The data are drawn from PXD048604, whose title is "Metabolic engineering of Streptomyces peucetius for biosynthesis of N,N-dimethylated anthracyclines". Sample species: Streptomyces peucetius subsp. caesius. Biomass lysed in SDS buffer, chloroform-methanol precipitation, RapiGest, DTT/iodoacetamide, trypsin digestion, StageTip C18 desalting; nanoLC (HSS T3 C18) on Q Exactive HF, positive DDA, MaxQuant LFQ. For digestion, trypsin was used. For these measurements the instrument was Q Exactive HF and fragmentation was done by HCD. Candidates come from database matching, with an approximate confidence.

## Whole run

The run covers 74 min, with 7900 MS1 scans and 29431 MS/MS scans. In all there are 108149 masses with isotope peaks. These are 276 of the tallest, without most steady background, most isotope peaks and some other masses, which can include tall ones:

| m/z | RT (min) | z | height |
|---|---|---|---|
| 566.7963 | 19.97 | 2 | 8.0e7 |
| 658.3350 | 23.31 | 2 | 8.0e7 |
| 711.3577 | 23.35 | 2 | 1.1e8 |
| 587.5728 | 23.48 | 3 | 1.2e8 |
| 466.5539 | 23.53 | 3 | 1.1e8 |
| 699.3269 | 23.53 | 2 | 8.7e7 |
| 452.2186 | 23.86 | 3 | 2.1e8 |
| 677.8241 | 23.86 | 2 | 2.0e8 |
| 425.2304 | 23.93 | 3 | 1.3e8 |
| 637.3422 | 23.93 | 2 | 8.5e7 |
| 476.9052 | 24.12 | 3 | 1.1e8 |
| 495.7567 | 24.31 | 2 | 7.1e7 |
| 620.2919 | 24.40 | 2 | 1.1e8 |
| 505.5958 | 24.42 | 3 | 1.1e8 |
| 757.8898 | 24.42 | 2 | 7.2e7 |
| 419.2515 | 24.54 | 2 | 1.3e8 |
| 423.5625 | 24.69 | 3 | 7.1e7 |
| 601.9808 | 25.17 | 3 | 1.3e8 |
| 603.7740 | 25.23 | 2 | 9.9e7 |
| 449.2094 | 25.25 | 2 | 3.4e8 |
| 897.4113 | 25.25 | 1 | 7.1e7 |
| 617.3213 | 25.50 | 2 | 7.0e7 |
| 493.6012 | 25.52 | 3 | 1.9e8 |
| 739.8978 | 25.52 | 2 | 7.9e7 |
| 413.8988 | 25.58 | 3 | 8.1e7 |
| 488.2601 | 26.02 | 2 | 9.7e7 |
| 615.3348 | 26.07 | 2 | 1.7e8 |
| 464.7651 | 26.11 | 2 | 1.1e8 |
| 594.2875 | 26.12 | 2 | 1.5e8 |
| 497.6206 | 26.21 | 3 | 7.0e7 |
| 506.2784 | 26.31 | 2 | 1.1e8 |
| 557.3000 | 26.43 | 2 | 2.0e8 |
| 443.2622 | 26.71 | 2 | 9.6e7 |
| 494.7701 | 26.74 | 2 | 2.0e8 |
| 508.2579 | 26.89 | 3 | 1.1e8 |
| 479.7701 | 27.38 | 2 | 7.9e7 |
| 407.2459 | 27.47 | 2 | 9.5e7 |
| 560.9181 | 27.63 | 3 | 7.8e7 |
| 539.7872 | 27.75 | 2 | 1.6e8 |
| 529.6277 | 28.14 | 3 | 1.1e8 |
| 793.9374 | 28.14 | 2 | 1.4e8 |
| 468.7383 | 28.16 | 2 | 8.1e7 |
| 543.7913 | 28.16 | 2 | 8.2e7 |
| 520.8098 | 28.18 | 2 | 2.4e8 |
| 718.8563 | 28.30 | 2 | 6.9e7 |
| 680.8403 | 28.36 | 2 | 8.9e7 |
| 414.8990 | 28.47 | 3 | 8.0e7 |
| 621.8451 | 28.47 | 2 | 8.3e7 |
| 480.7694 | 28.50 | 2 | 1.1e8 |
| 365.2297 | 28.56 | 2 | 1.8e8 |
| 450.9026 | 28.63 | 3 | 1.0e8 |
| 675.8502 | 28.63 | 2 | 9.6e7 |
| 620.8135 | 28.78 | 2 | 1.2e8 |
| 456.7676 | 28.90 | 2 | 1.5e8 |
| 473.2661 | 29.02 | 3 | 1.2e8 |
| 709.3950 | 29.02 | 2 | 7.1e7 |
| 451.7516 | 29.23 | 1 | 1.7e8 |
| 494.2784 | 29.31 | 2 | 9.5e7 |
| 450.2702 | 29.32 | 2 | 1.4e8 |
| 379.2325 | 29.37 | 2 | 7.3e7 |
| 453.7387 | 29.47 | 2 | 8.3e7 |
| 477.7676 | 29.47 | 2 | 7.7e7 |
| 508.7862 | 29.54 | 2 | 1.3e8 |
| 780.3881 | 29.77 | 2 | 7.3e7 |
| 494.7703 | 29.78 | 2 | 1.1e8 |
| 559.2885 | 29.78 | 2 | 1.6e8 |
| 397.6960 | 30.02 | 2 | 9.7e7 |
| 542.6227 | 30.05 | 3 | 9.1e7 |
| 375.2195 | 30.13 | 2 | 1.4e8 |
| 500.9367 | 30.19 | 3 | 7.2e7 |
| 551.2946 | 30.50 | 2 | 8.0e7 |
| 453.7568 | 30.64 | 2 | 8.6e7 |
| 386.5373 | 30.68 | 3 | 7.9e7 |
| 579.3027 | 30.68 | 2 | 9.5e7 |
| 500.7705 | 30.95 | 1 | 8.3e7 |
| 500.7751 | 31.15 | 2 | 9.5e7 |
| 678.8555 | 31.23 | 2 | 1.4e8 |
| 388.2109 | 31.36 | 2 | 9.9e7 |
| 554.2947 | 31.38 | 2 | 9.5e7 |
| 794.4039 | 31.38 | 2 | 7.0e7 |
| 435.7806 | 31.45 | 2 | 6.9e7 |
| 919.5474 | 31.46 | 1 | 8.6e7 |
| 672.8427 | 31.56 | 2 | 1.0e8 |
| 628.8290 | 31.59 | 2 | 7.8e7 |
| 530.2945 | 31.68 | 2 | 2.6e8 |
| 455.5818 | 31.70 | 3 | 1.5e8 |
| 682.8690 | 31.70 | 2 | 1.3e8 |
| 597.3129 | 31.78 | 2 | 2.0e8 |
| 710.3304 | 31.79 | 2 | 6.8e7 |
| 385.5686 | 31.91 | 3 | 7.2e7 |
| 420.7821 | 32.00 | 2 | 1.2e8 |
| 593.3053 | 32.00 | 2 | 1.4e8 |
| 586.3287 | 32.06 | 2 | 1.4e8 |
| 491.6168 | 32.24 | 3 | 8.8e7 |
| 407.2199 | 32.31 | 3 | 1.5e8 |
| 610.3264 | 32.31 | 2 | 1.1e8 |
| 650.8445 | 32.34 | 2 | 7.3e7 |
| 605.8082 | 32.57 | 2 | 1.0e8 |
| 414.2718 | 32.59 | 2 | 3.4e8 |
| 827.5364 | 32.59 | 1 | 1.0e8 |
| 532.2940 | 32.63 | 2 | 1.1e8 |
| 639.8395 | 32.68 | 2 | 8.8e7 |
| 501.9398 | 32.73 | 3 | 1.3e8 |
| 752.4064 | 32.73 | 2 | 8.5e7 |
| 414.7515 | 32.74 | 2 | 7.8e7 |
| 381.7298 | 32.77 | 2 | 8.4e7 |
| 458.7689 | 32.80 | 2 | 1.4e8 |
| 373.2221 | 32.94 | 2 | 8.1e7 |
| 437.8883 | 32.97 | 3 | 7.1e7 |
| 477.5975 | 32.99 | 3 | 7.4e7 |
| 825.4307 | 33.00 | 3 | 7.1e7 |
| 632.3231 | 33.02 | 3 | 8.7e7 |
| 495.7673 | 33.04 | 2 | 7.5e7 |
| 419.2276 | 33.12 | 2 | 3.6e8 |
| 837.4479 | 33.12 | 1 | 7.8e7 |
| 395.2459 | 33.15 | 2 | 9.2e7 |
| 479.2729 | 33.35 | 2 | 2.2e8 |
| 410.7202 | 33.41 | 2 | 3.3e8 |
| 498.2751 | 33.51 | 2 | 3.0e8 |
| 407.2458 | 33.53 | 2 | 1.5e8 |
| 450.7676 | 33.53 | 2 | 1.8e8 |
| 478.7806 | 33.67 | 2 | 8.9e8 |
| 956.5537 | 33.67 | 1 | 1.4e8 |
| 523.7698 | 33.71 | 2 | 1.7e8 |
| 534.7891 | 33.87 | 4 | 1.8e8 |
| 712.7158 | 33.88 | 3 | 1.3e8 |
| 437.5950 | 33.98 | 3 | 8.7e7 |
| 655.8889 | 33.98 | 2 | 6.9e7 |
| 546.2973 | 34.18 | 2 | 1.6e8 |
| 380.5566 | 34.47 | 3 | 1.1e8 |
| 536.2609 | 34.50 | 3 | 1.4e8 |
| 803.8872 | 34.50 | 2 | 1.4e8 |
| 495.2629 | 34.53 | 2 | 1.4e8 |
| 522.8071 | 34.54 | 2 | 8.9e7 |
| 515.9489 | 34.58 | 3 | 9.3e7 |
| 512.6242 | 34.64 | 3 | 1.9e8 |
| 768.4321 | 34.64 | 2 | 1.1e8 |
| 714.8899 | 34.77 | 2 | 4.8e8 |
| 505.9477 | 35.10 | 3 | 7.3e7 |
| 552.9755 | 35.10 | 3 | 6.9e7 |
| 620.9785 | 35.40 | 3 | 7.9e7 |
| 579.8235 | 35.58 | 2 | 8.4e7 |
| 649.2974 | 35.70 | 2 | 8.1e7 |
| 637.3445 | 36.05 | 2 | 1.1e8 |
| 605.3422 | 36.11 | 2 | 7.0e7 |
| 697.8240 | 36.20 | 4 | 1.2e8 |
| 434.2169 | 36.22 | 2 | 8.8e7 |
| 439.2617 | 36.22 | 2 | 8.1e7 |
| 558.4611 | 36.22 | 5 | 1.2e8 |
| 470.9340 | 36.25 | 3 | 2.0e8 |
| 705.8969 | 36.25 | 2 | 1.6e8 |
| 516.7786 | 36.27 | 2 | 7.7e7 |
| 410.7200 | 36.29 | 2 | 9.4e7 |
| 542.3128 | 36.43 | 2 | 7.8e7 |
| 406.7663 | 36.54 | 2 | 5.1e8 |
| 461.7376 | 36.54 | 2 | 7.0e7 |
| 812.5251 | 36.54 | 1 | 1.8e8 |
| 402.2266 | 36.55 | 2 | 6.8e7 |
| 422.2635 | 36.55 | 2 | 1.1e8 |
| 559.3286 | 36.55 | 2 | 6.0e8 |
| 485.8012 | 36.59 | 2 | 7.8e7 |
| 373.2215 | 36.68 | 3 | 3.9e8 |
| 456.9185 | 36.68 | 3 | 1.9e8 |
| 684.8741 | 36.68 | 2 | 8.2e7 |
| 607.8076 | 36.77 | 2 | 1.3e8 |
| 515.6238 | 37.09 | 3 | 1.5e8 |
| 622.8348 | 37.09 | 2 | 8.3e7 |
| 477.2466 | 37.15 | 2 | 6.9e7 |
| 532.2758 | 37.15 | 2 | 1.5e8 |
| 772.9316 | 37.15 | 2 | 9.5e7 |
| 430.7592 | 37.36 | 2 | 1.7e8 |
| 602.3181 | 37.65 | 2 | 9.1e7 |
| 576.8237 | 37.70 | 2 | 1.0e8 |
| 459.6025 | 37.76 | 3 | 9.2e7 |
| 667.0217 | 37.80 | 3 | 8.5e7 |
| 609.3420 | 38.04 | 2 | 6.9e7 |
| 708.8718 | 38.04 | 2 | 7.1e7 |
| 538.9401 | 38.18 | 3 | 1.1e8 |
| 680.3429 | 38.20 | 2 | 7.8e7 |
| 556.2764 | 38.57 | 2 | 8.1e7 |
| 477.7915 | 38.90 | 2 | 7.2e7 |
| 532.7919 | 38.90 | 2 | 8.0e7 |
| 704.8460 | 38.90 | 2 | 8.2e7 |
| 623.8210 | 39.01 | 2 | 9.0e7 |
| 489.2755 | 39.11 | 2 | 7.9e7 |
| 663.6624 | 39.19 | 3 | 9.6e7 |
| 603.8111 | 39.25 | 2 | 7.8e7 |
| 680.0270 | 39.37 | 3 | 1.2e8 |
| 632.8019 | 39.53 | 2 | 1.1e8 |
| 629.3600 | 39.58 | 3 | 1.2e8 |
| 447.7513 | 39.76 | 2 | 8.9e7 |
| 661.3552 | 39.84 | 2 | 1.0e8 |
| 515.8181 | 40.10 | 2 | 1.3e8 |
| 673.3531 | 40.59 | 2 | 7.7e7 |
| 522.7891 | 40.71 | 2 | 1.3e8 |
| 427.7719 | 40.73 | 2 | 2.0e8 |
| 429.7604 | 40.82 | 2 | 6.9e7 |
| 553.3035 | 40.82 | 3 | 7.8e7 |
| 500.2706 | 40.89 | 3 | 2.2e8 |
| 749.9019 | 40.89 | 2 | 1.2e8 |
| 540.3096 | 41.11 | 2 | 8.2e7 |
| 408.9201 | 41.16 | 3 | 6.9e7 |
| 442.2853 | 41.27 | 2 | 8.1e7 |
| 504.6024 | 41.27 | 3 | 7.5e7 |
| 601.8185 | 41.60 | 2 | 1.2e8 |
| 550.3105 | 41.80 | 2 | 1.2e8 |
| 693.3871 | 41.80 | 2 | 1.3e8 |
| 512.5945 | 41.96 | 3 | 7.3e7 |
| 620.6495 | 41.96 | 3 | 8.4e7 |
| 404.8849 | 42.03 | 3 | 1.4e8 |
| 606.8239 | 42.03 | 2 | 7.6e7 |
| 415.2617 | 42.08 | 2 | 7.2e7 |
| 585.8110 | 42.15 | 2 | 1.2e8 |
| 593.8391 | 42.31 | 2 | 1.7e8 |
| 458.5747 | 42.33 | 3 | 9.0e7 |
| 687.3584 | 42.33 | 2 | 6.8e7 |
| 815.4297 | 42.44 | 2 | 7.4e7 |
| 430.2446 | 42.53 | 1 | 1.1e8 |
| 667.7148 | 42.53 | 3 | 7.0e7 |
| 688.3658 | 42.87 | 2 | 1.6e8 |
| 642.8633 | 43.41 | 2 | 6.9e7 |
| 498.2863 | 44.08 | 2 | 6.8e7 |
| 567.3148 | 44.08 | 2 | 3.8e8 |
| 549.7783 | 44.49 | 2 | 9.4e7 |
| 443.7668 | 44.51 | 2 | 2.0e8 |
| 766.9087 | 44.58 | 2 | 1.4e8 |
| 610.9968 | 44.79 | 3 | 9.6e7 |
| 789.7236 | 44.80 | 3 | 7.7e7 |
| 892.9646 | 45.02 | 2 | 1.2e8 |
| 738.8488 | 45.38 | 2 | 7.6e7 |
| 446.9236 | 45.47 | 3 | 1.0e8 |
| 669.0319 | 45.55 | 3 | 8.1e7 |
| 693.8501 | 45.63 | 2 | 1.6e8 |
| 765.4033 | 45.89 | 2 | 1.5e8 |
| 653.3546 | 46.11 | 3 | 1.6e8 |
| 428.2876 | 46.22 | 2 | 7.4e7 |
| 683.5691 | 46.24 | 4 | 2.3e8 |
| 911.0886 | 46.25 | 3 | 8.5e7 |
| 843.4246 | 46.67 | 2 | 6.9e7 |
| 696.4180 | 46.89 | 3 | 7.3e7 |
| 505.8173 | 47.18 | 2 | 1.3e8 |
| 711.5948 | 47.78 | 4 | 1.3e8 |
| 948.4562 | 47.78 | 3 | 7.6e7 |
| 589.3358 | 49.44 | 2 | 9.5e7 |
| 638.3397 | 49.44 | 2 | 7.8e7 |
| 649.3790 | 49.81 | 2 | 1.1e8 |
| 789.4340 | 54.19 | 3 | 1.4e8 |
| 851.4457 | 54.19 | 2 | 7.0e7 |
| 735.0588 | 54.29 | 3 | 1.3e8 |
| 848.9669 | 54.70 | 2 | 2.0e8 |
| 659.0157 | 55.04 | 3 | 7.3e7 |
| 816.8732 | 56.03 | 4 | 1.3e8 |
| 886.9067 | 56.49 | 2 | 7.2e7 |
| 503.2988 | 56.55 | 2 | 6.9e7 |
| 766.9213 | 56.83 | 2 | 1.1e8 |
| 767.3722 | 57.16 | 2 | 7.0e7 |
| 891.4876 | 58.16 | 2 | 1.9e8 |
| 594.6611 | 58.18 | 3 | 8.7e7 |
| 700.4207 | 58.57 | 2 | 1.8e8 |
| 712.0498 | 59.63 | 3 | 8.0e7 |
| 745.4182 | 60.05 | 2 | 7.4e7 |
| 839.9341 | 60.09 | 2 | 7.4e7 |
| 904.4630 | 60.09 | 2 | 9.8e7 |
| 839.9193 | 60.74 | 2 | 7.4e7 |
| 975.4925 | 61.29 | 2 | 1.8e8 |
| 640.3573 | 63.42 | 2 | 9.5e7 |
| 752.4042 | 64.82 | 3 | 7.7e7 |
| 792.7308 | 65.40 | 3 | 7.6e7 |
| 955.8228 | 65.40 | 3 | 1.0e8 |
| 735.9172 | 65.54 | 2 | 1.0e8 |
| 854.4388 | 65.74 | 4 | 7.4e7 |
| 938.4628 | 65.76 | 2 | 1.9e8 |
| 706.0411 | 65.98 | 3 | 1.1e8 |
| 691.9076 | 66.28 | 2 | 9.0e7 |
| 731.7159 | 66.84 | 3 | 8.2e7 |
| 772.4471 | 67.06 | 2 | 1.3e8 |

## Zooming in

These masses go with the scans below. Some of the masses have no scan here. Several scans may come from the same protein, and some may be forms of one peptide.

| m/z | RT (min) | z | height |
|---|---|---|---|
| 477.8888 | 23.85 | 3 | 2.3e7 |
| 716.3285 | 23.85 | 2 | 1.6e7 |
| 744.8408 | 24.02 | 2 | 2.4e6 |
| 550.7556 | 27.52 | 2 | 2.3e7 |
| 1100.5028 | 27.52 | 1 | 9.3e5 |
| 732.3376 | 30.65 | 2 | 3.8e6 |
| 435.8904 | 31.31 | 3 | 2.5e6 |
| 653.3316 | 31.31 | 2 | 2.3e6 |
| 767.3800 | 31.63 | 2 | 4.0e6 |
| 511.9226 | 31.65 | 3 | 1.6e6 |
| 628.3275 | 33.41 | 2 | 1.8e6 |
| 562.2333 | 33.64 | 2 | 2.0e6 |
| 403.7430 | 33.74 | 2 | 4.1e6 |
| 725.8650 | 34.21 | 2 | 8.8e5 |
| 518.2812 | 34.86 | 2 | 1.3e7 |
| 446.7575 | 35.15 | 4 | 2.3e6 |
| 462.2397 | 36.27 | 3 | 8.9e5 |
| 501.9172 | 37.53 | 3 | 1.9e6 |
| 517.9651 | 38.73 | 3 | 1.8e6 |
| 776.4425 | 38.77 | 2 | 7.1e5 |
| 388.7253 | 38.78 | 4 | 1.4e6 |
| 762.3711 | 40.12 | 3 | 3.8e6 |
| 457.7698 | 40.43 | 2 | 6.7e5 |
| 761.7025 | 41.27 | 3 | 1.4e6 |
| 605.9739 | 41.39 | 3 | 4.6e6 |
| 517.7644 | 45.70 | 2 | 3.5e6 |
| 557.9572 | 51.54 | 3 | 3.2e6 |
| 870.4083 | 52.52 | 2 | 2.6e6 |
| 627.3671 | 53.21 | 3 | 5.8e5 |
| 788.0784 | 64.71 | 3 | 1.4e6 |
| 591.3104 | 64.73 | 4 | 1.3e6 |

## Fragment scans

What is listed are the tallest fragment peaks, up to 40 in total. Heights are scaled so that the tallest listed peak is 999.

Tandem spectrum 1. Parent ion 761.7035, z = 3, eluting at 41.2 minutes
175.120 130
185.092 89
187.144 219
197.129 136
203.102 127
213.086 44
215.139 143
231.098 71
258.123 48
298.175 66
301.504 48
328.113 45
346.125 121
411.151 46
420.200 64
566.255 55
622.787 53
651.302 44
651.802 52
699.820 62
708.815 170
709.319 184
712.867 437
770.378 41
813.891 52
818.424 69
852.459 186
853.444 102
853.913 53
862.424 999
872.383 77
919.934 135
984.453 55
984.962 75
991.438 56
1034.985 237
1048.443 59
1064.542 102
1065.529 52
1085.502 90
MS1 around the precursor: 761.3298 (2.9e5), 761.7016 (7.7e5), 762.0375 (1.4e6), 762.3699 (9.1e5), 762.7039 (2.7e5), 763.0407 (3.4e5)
Peak identities: y1 = 175.120; y8 = 852.459; y10 = 1064.542; y13 2+ = 712.867; y14 2+ = 770.378; y15 2+ = 813.891; y16 2+ = 862.424; y17 2+ = 919.934; y18 2+ = 984.453; y19 2+ = 1034.985; y20 2+ = 1085.502; b2 = 215.139; y16-NH3 2+ = 853.913; b2-H2O = 197.129; b3-H2O = 298.175; a2 = 187.144; PS internal = 185.092; TT internal = 203.102; DP internal = 213.086; TE internal = 231.098; TED-H2O internal = 328.113; TED internal = 346.125; y18 2+ iso1 = 984.962
Rank 1: ITTEDPSN(+0.98)GFRPDTGTIAAYR, very high

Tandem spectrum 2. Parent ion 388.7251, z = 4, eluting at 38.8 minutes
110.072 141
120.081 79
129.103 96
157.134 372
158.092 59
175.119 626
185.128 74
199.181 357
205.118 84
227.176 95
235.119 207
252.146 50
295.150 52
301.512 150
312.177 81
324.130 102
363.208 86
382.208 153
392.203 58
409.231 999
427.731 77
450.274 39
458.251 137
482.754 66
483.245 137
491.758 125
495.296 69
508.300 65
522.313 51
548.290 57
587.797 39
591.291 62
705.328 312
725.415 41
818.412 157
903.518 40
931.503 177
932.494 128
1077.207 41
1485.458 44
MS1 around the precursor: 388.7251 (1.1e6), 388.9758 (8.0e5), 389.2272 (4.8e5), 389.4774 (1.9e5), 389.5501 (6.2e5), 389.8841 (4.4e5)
Peak identities: y1 = 175.119; y2 = 312.177; y3 = 409.231; y3 2+ = 205.118; y4 = 508.300; b2 = 227.176; b9 = 931.503; y1-NH3 = 158.092; y2-NH3 = 295.150; y3-NH3 = 392.203; a2 = 199.181; LA-CO internal = 157.134; LA internal = 185.128; HP internal = 235.119; ADH internal = 324.130; PGLN internal = 382.208; PGLNI internal = 495.296; immonium H = 110.072
Rank 1: LLADHPGLNIVPHR, high

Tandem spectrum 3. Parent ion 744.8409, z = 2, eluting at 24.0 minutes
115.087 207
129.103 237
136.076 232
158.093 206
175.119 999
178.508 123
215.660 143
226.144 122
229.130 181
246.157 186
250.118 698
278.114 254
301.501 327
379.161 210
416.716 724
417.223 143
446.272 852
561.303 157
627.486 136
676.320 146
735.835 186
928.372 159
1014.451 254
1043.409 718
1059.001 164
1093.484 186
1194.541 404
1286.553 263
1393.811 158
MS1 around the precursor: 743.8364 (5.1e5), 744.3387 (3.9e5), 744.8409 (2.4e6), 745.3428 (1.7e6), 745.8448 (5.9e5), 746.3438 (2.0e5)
Peak identities: y1 = 175.119; y2 = 246.157; y4 = 446.272; y5 = 561.303; y6 = 676.320; y7 2+ = 416.716; b2 = 278.114; b3 = 379.161; b7 = 928.372; b8 = 1043.409; y1-NH3 = 158.093; y2-NH3 = 229.130; y9-NH3 = 1093.484; y10-NH3 = 1194.541; a2 = 250.118; precursor-H2O 2+ = 735.835; immonium Y = 136.076
Rank 1: (+57.02)-GYTYDRDDVTAR, moderate
Protein: Proteasome subunit alpha (prcA, A0ABY6I2K3), if the peptide is right

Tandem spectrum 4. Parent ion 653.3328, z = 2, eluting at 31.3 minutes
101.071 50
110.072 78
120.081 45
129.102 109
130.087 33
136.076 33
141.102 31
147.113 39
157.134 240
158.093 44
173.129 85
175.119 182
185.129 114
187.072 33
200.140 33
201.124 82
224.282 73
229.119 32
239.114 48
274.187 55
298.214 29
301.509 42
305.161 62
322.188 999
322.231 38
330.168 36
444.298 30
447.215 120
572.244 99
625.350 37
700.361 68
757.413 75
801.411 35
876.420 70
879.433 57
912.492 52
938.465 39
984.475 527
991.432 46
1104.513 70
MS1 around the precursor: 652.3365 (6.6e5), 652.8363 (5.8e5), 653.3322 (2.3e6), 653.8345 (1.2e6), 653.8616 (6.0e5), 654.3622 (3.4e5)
Peak identities: y1 = 175.119; y2 = 322.188; y8 2+ = 447.215; b2 = 185.129; b3 = 298.214; b10 = 984.475; y1-NH3 = 158.093; y2-NH3 = 305.161; y9-NH3 = 991.432; y10-NH3 = 1104.513; a2 = 157.134; EG internal = 187.072; LD-CO internal = 201.124; LD internal = 229.119; immonium F = 120.081
Rank 1: AILDEGRGGDFR, high

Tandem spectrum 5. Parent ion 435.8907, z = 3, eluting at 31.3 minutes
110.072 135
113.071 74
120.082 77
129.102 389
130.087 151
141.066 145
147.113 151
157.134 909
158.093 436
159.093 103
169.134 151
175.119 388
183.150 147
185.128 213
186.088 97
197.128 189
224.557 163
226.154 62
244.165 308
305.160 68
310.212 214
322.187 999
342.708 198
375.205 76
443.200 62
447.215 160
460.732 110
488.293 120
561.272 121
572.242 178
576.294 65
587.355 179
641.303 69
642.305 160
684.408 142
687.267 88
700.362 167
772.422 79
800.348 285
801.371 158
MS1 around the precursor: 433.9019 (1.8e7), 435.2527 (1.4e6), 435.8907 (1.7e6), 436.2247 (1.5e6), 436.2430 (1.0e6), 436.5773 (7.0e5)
The same neutral mass as scan 4, in a different charge state and at about the same time. Shared peaks include that scan's b2, y1, y2 and y8 2+.
Peak identities: y1 = 175.119; y2 = 322.187; y8 2+ = 447.215; y10 2+ = 561.272; b2 = 185.128; y1-NH3 = 158.093; y2-NH3 = 305.160; a2 = 157.134; immonium F = 120.082
Rank 1: AILDEGRGGDFR, high

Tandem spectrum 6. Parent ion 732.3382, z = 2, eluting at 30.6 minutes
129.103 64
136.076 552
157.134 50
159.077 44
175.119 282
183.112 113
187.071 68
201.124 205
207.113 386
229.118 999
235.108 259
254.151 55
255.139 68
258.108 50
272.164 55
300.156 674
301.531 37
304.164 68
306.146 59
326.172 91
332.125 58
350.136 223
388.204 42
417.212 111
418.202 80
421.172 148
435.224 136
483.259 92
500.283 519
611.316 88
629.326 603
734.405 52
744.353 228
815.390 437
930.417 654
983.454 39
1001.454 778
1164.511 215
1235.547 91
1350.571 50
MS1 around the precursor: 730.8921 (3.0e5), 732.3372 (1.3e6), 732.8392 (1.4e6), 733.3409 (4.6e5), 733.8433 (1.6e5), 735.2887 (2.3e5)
Peak identities: y1 = 175.119; y2 = 304.164; y4 = 500.283; y5 = 629.326; y6 = 744.353; y7 = 815.390; y8 = 930.417; y9 = 1001.454; y10 = 1164.511; y11 = 1235.547; y12 = 1350.571; b2 = 229.118; b3 = 300.156; y4-NH3 = 483.259; y5-H2O = 611.316; a2 = 201.124; DA-CO internal = 159.077; DA internal = 187.071; AY-CO internal = 207.113; AY internal = 235.108; ADA internal = 258.108; AYA internal = 306.146; EPV internal = 326.172; DAY internal = 350.136; DAYA internal = 421.172; immonium Y = 136.076
Rank 1: LDAYADADEPVER, very high

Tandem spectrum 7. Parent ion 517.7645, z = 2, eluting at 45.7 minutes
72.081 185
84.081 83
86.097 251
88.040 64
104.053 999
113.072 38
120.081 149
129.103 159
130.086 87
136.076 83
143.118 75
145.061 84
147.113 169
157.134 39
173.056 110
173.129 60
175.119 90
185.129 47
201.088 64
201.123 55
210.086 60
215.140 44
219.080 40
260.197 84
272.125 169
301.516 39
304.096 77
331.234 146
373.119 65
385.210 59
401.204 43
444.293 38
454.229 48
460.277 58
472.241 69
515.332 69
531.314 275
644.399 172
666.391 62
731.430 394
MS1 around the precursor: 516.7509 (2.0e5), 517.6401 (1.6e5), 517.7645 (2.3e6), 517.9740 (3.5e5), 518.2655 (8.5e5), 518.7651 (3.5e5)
Peak identities: y1 = 147.113; y2 = 260.197; y3 = 331.234; y4 = 460.277; y5 = 531.314; y6 = 644.399; y7 = 731.430; b2 = 173.056; b3 = 304.096; y1-H2O = 129.103; y1-NH3 = 130.086; b4-H2O = 373.119; a1 = 88.040; a2 = 145.061; LA-CO internal = 157.134; SL-CO internal = 173.129; LA internal = 185.129; AE internal = 201.088; SL internal = 201.123; MS internal = 219.080; AEA internal = 272.125; LAEA internal = 385.210; SLAE internal = 401.204; immonium K-NH3 = 84.081; immonium L/I = 86.097; immonium M = 104.053
Rank 1: DGMSLAEALK, very high
Protein: Proteasome subunit alpha (prcA, A0ABY6I2K3)

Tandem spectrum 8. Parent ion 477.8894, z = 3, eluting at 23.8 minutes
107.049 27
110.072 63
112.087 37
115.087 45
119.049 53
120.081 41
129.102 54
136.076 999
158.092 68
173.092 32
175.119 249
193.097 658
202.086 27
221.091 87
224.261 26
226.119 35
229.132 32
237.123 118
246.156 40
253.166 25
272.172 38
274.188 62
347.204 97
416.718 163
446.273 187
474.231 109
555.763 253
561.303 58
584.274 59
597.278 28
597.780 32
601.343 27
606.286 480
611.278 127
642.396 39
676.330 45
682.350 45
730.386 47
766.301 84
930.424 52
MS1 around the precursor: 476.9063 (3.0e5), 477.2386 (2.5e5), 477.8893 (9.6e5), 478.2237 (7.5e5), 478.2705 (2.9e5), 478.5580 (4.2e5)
Peak identities: y1 = 175.119; y2 = 246.156; y3 = 347.204; y4 = 446.273; y5 = 561.303; y6 = 676.330; y7 2+ = 416.718; y8 2+ = 474.231; y9 2+ = 555.763; y10 2+ = 606.286; b2 = 221.091; y1-NH3 = 158.092; y2-NH3 = 229.132; y8-NH3 = 930.424; y10-H2O 2+ = 597.278; a2 = 193.097; TA internal = 173.092; immonium R-NH3 = 112.087; immonium Y = 136.076; y10-H2O 2+ iso1 = 597.780
Rank 1: GYTYDRDDVTAR, very high
Protein: Proteasome subunit alpha (prcA, A0ABY6I2K3)

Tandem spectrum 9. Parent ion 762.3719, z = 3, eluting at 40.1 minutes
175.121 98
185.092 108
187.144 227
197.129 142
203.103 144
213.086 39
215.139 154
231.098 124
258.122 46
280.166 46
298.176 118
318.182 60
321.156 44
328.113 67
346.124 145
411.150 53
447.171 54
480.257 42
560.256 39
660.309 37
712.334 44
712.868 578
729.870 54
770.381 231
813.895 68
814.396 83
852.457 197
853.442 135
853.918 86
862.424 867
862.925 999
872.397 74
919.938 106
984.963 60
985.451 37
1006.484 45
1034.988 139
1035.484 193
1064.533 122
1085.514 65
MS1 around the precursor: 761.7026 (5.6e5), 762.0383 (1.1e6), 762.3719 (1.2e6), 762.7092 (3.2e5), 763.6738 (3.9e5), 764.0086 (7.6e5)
Peak identities: y1 = 175.121; y4 = 480.257; y8 = 852.457; y10 = 1064.533; y13 2+ = 712.868; y14 2+ = 770.381; y15 2+ = 813.895; y16 2+ = 862.424; y17 2+ = 919.938; y19 2+ = 1034.988; y20 2+ = 1085.514; b2 = 215.139; b5 = 560.256; y2-NH3 = 321.156; y16-NH3 2+ = 853.918; b2-H2O = 197.129; b3-H2O = 298.176; a2 = 187.144; PS internal = 185.092; TT internal = 203.103; DP internal = 213.086; TE internal = 231.098; TED-H2O internal = 328.113; TED internal = 346.124; TTED internal = 447.171; PSN(+0.98)GFR internal = 660.309; y15 2+ iso1 = 814.396; y16 2+ iso1 = 862.925; y19 2+ iso1 = 1035.484
Rank 1: ITTEDPSN(+0.98)GFRPDTGTIAAYR selected as M+2, high

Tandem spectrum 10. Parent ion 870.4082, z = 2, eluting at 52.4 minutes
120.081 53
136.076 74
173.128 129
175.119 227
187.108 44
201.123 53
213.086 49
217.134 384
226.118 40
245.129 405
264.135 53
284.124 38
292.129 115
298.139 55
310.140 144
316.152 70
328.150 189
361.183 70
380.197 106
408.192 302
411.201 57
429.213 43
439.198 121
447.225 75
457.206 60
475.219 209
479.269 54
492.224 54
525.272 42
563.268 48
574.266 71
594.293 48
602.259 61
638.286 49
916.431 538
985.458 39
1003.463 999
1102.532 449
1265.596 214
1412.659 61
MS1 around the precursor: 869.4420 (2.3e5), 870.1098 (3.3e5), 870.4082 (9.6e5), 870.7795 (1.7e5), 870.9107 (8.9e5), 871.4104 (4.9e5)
Peak identities: y1 = 175.119; y3 = 361.183; y4 = 492.224; y8 = 916.431; y9 = 1003.463; y10 = 1102.532; y11 = 1265.596; y12 = 1412.659; b3 = 328.150; b4 = 475.219; b5 = 638.286; y9-H2O = 985.458; b2-H2O = 213.086; b3-H2O = 310.140; b4-H2O = 457.206; a4 = 447.225; VS internal = 187.108; PF-CO internal = 217.134; PQ internal = 226.118; PF internal = 245.129; PFY internal = 408.192; PFYVS internal = 594.293; immonium F = 120.081; immonium Y = 136.076
Rank 1: (+42.01)-STPFYVSPQQAMADR, very high
Protein: Proteasome subunit alpha (prcA, A0ABY6I2K3)

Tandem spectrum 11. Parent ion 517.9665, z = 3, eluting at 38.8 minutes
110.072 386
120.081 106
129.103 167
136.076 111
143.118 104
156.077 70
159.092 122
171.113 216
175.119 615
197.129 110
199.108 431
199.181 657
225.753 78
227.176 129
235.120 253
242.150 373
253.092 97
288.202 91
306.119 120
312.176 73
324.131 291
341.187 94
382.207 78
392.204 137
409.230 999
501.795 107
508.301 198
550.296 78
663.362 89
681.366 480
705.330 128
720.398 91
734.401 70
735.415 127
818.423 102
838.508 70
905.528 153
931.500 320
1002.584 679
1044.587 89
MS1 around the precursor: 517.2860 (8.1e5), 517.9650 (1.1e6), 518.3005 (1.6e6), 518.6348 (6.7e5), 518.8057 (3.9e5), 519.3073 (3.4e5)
The same neutral mass as scan 2, in a different charge state and at about the same time. Recurring here: scan 2's b2, b9, y1, y2, y3 and y4.
Peak identities: y1 = 175.119; y2 = 312.176; y3 = 409.230; y4 = 508.301; y6 = 735.415; y8 = 905.528; y9 = 1002.584; y9 2+ = 501.795; y12 2+ = 663.362; b2 = 227.176; b5 = 550.296; b9 = 931.500; b10 = 1044.587; y3-NH3 = 392.204; a2 = 199.181; GL-CO internal = 143.118; GL internal = 171.113; VP internal = 197.129; HP internal = 235.120; DH internal = 253.092; ADH internal = 324.131; PGLN internal = 382.207; immonium H = 110.072
Rank 1: LLADHPGLNIVPHR, very high

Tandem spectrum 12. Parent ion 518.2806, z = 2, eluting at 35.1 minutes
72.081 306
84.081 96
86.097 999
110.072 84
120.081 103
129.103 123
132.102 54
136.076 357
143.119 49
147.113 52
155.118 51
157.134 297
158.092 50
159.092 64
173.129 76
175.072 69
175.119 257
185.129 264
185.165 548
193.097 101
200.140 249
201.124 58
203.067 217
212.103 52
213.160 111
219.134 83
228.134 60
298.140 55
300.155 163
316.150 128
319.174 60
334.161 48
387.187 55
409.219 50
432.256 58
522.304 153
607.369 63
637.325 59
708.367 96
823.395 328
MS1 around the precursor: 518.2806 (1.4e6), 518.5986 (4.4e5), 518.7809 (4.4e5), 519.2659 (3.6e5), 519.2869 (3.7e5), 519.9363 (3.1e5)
Peak identities: y1 = 175.119; y3 = 409.219; y4 = 522.304; y5 = 637.325; y6 = 708.367; y7 = 823.395; b2 = 213.160; y1-NH3 = 158.092; a2 = 185.165; IA-CO internal = 157.134; IA internal = 185.129; ADI internal = 300.155; immonium V = 72.081; immonium L/I = 86.097; immonium Y = 136.076
Rank 1: LVDADIAYR, very high

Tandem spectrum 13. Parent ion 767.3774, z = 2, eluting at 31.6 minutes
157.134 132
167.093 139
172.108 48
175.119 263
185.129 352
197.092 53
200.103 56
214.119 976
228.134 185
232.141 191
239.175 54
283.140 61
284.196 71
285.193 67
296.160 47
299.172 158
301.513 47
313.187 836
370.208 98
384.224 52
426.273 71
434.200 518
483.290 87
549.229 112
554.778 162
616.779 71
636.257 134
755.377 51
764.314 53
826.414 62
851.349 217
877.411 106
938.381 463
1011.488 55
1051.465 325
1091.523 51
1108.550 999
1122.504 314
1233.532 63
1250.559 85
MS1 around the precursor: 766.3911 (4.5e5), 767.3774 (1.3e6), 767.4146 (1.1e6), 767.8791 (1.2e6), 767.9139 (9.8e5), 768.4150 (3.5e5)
Peak identities: y1 = 175.119; y4 = 434.200; y5 = 549.229; y6 = 636.257; y7 = 764.314; y8 = 851.349; y9 = 938.381; y10 = 1051.465; y11 = 1122.504; y12 = 1250.559; b2 = 185.129; b3 = 284.196; b5 = 483.290; y12-NH3 = 1233.532; y12-H2O 2+ = 616.779; a2 = 157.134; QA-CO internal = 172.108; QA internal = 200.103; VQ internal = 228.134; AVQ internal = 299.172; QAL internal = 313.187; AVQA internal = 370.208
Rank 1: LAVQALSSQSN(+0.98)GSDR, very high
Protein: Proteasome subunit alpha (prcA, A0ABY6I2K3)

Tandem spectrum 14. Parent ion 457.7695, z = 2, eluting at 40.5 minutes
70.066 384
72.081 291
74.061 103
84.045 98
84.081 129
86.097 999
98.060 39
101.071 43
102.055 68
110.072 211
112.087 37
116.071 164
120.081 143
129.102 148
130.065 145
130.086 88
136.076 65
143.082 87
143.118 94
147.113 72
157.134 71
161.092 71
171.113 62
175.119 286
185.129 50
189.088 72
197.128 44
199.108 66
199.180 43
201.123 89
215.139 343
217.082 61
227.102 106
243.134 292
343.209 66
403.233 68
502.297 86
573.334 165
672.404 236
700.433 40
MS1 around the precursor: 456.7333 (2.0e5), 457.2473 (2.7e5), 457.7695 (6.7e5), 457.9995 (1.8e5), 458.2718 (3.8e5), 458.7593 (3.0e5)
Peak identities: y1 = 175.119; y3 = 403.233; y4 = 502.297; y5 = 573.334; y6 = 672.404; b2 = 243.134; a2 = 215.139; VA-CO internal = 143.118; VA internal = 171.113; immonium V = 72.081; immonium E-H2O = 84.045; immonium L/I = 86.097; immonium E = 102.055; immonium R-NH3 = 112.087
Rank 1: LEVAVLDR, very high
Protein: Proteasome subunit alpha (prcA, A0ABY6I2K3)

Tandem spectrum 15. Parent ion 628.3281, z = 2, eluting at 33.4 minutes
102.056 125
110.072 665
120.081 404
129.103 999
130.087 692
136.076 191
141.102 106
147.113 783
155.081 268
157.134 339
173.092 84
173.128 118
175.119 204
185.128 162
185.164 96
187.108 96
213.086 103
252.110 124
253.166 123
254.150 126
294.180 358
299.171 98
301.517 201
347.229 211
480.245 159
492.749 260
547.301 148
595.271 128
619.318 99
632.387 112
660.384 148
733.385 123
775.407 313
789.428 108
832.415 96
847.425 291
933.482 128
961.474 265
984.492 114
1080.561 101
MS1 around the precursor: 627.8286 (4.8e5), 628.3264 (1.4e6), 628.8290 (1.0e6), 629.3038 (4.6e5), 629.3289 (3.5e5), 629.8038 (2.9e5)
Peak identities: y1 = 147.113; y3 = 347.229; y6 = 733.385; y7 = 847.425; y8 = 984.492; y8 2+ = 492.749; b2 = 173.092; y1-H2O = 129.103; y1-NH3 = 130.087; b2-H2O = 155.081; b3-H2O = 254.150; precursor-H2O 2+ = 619.318; HN internal = 252.110; immonium E = 102.056; immonium H = 110.072
Rank 1: ATVHNWAESLK, very high

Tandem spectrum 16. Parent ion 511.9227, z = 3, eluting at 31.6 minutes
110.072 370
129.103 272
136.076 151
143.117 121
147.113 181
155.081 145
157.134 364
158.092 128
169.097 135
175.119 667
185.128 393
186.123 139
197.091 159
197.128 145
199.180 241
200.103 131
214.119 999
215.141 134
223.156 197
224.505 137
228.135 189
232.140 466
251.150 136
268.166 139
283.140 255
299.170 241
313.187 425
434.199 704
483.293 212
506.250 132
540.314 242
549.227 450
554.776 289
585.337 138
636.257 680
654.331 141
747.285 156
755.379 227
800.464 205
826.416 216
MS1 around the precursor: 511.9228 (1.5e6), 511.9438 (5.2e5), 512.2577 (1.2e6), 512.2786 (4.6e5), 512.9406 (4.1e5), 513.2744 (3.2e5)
The same neutral mass as scan 13, at another charge and at about the same time. Shared peaks include scan 13's b2, b5, y1, y4, y5 and y6.
Peak identities: y1 = 175.119; y4 = 434.199; y5 = 549.227; y6 = 636.257; b2 = 185.128; b5 = 483.293; y1-NH3 = 158.092; y7-NH3 = 747.285; a2 = 157.134; precursor-NH3 3+ = 506.250; AVQ internal = 299.170; QAL internal = 313.187
Rank 1: LAVQALSSQSN(+0.98)GSDR, high
Protein: Proteasome subunit alpha (prcA, A0ABY6I2K3)

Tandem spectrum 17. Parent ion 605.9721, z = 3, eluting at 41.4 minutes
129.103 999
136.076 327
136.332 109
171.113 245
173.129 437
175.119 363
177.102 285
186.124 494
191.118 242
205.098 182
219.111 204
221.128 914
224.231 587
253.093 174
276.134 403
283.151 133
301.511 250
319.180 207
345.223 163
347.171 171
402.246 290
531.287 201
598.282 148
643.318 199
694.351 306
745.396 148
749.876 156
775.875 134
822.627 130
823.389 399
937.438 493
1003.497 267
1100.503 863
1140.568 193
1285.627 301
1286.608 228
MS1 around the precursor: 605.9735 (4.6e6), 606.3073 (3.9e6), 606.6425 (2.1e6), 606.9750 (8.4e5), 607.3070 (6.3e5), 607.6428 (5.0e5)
Peak identities: y1 = 175.119; y3 = 402.246; y5 = 694.351; y6 = 823.389; y7 = 937.438; y8 = 1100.503; y13 2+ = 749.876; b2 = 171.113; b6 = 531.287; b12 = 1285.627; b12 2+ = 643.318; GFA internal = 276.134; GFAA internal = 347.171; immonium Y = 136.076
Rank 1: IGFAAAGKYNEYENLR, very high
Protein: Proteasome subunit alpha (prcA, A0ABY6I2K3)

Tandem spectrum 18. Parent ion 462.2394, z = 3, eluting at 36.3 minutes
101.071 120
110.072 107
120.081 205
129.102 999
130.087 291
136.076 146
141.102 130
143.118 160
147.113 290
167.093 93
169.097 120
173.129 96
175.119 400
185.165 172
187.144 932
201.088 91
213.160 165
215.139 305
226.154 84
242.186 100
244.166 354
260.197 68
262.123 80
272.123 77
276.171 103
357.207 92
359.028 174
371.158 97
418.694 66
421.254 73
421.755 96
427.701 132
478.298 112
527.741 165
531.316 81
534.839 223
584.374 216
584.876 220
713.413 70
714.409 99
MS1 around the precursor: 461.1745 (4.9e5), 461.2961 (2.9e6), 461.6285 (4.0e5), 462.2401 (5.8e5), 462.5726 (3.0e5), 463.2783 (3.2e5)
Peak identities: y1 = 147.113; y2 = 260.197; y5 = 531.316; b4 2+ = 262.123; b6 2+ = 371.158; b7 2+ = 427.701; b9 2+ = 527.741; y1-H2O = 129.102; y1-NH3 = 130.087; y2-H2O = 242.186; y7-H2O = 713.413; y7-NH3 = 714.409; b7-H2O 2+ = 418.694; a1 = 167.093; AEA internal = 272.123; immonium H = 110.072
Rank 1: H(+57.02)RDGMSLAEALK, very low / (+57.02)-HRDGMSLAEALK, very low / HRD(+57.02)GMSLAEALK, very low
The fragments leave the site open.
Protein: Proteasome subunit alpha (prcA, A0ABY6I2K3), if the peptide is right

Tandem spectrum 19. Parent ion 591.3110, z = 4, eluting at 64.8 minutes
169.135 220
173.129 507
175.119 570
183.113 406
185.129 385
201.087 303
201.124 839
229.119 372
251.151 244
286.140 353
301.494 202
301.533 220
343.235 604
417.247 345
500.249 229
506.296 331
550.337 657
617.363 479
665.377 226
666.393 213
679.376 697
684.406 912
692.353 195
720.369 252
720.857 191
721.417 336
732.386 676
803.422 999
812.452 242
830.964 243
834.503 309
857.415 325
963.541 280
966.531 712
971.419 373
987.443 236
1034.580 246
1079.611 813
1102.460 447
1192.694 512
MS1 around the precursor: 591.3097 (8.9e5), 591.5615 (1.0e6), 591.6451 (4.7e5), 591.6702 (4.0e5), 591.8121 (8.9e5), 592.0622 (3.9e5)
Peak identities: y3 = 343.235; y4 = 506.296; y6 = 721.417; y7 = 834.503; y8 = 963.541; y9 = 1034.580; b2 = 229.119; y5-NH3 = 617.363; a2 = 201.124
Rank 1: IDLNRPMDEMLAELSKYPVK, high

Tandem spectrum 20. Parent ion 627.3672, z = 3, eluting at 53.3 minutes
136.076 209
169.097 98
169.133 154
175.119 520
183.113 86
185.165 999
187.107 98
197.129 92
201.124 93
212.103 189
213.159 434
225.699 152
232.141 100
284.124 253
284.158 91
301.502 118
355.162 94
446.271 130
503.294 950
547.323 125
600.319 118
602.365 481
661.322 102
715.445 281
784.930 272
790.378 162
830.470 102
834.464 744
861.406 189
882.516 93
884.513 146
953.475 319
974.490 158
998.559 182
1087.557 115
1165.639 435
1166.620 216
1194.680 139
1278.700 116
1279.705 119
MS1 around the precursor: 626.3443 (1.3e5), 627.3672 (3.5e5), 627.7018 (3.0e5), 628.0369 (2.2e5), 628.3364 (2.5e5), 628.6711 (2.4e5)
Peak identities: y1 = 175.119; y4 = 446.271; y5 = 503.294; y6 = 602.365; y7 = 715.445; y8 = 830.470; y10 = 998.559; y12 = 1194.680; y15 2+ = 784.930; y16 2+ = 834.464; b2 = 213.159; b8 = 882.516; b11 = 1165.639; a2 = 185.165; PA internal = 169.097; PV-CO internal = 169.133; VS internal = 187.107; PV internal = 197.129; PAD internal = 284.124
Rank 1: LVVSMRPVPADLVGVATR, very high

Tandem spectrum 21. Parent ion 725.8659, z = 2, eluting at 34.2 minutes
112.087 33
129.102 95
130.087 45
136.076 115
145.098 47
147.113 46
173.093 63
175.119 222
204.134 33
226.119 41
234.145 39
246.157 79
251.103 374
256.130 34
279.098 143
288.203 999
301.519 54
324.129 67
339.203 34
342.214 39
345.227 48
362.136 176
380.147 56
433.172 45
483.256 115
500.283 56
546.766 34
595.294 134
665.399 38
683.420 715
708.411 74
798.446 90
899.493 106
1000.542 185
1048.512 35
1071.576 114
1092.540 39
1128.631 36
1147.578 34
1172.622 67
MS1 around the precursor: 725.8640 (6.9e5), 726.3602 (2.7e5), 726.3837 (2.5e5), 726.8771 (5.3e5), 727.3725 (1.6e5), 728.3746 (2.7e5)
Peak identities: y1 = 175.119; y2 = 246.157; y3 = 345.227; y6 = 683.420; y6 2+ = 342.214; y7 = 798.446; y8 = 899.493; y9 = 1000.542; y10 = 1071.576; y11 = 1172.622; b2 = 279.098; b3 = 380.147; b3-H2O = 362.136; b4-H2O = 433.172; a2 = 251.103; TA-CO internal = 145.098; TA internal = 173.093; PQ internal = 226.119; PQL internal = 339.203; immonium R-NH3 = 112.087; immonium Y = 136.076
Rank 1: DYTATTDPQLVAR, very high

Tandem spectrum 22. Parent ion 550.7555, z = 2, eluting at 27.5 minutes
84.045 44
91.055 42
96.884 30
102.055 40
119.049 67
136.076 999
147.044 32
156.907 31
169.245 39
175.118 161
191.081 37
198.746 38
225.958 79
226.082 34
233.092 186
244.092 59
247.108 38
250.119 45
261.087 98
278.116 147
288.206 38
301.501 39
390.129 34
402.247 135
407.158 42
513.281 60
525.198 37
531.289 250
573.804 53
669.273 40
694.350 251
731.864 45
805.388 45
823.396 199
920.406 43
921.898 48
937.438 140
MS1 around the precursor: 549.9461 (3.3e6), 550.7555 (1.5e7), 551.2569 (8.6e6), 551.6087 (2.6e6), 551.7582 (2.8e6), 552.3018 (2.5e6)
Against scan 17, this peptide measures about 715.40 Da lighter. Shared peaks include that scan's y1, y3, y5, y6 and y7.
Peak identities: y1 = 175.118; y2 = 288.206; y3 = 402.247; y4 = 531.289; y5 = 694.350; y6 = 823.396; y7 = 937.438; b2 = 278.116; b3 = 407.158; y4-H2O = 513.281; y6-H2O = 805.388; y7-NH3 = 920.406; b2-NH3 = 261.087; b3-NH3 = 390.129; a2 = 250.119; NE-H2O internal = 226.082; NE internal = 244.092; immonium E-H2O = 84.045; immonium E = 102.055; immonium Y = 136.076
Rank 1: YNEYENLR, very high
Protein: Proteasome subunit alpha (prcA, A0ABY6I2K3)

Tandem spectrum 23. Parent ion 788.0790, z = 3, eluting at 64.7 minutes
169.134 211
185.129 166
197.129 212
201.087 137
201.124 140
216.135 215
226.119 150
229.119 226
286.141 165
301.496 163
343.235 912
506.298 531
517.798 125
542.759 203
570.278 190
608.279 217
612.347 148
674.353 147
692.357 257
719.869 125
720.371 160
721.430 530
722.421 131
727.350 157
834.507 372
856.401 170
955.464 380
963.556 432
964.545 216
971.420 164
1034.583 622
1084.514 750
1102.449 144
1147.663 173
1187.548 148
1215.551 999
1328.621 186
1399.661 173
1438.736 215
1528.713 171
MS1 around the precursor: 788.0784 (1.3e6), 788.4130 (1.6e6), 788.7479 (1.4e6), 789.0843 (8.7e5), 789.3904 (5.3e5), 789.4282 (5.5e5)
Same neutral mass as scan 19, at another charge and at about the same time. The peaks in common include scan 19's b2, y3, y4, y6, y7, y8 and y9.
Peak identities: y3 = 343.235; y4 = 506.298; y6 = 721.430; y7 = 834.507; y8 = 963.556; y9 = 1034.583; y9 2+ = 517.798; y10 = 1147.663; b2 = 229.119; b5 = 612.347; b8 = 955.464; b9 = 1084.514; b9 2+ = 542.759; b10 = 1215.551; b10 2+ = 608.279; b11 = 1328.621; b12 = 1399.661; b13 = 1528.713; b15-NH3 2+ = 856.401; a2 = 201.124; a10 = 1187.548; PV-CO internal = 169.134; LA internal = 185.129; PV internal = 197.129; AE internal = 201.087; SK internal = 216.135
Rank 1: IDLNRPMDEMLAELSKYPVK, very high

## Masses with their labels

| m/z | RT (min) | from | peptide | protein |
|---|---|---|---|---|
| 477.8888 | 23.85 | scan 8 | GYTYDRDDVTAR | prcA |
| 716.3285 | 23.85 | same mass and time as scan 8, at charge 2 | GYTYDRDDVTAR | prcA |
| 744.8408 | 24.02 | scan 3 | (+57.02)-GYTYDRDDVTAR (uncertain) | prcA, if the peptide is right |
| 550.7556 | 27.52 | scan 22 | YNEYENLR | prcA |
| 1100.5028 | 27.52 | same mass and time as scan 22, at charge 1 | YNEYENLR | prcA |
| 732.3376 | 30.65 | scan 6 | LDAYADADEPVER | - |
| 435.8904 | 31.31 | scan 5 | AILDEGRGGDFR | - |
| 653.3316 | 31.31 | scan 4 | AILDEGRGGDFR | - |
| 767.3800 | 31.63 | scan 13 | LAVQALSSQSN(+0.98)GSDR | prcA |
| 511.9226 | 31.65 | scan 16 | LAVQALSSQSN(+0.98)GSDR | prcA |
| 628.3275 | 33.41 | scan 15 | ATVHNWAESLK | - |
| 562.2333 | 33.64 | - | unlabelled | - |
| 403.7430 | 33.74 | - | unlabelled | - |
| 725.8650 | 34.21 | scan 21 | DYTATTDPQLVAR | - |
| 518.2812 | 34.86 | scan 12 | LVDADIAYR | - |
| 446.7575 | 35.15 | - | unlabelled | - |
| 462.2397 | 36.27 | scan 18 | H(+57.02)RDGMSLAEALK (only a guess) | prcA, if the peptide is right |
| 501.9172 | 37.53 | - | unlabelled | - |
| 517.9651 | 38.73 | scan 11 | LLADHPGLNIVPHR | - |
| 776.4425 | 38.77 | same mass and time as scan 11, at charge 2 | LLADHPGLNIVPHR | - |
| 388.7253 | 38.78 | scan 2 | LLADHPGLNIVPHR | - |
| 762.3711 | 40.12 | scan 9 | ITTEDPSN(+0.98)GFRPDTGTIAAYR selected as M+2 | - |
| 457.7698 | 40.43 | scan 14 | LEVAVLDR | prcA |
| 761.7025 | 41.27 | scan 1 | ITTEDPSN(+0.98)GFRPDTGTIAAYR | - |
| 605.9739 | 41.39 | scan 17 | IGFAAAGKYNEYENLR | prcA |
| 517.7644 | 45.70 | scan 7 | DGMSLAEALK | prcA |
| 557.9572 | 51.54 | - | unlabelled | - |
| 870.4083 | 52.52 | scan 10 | (+42.01)-STPFYVSPQQAMADR | prcA |
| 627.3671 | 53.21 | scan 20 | LVVSMRPVPADLVGVATR | - |
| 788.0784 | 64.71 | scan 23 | IDLNRPMDEMLAELSKYPVK | - |
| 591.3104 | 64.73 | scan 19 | IDLNRPMDEMLAELSKYPVK | - |

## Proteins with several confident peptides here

- Scans 7, 8, 10, 13, 14, 16, 17 and 22: 7 peptides of Proteasome subunit alpha (prcA, A0ABY6I2K3). These scans cover residues 2-16, 60-75, 86-97, 172-196 and 203-210 of its 277 residues. Scans 3 and 18 may belong here too.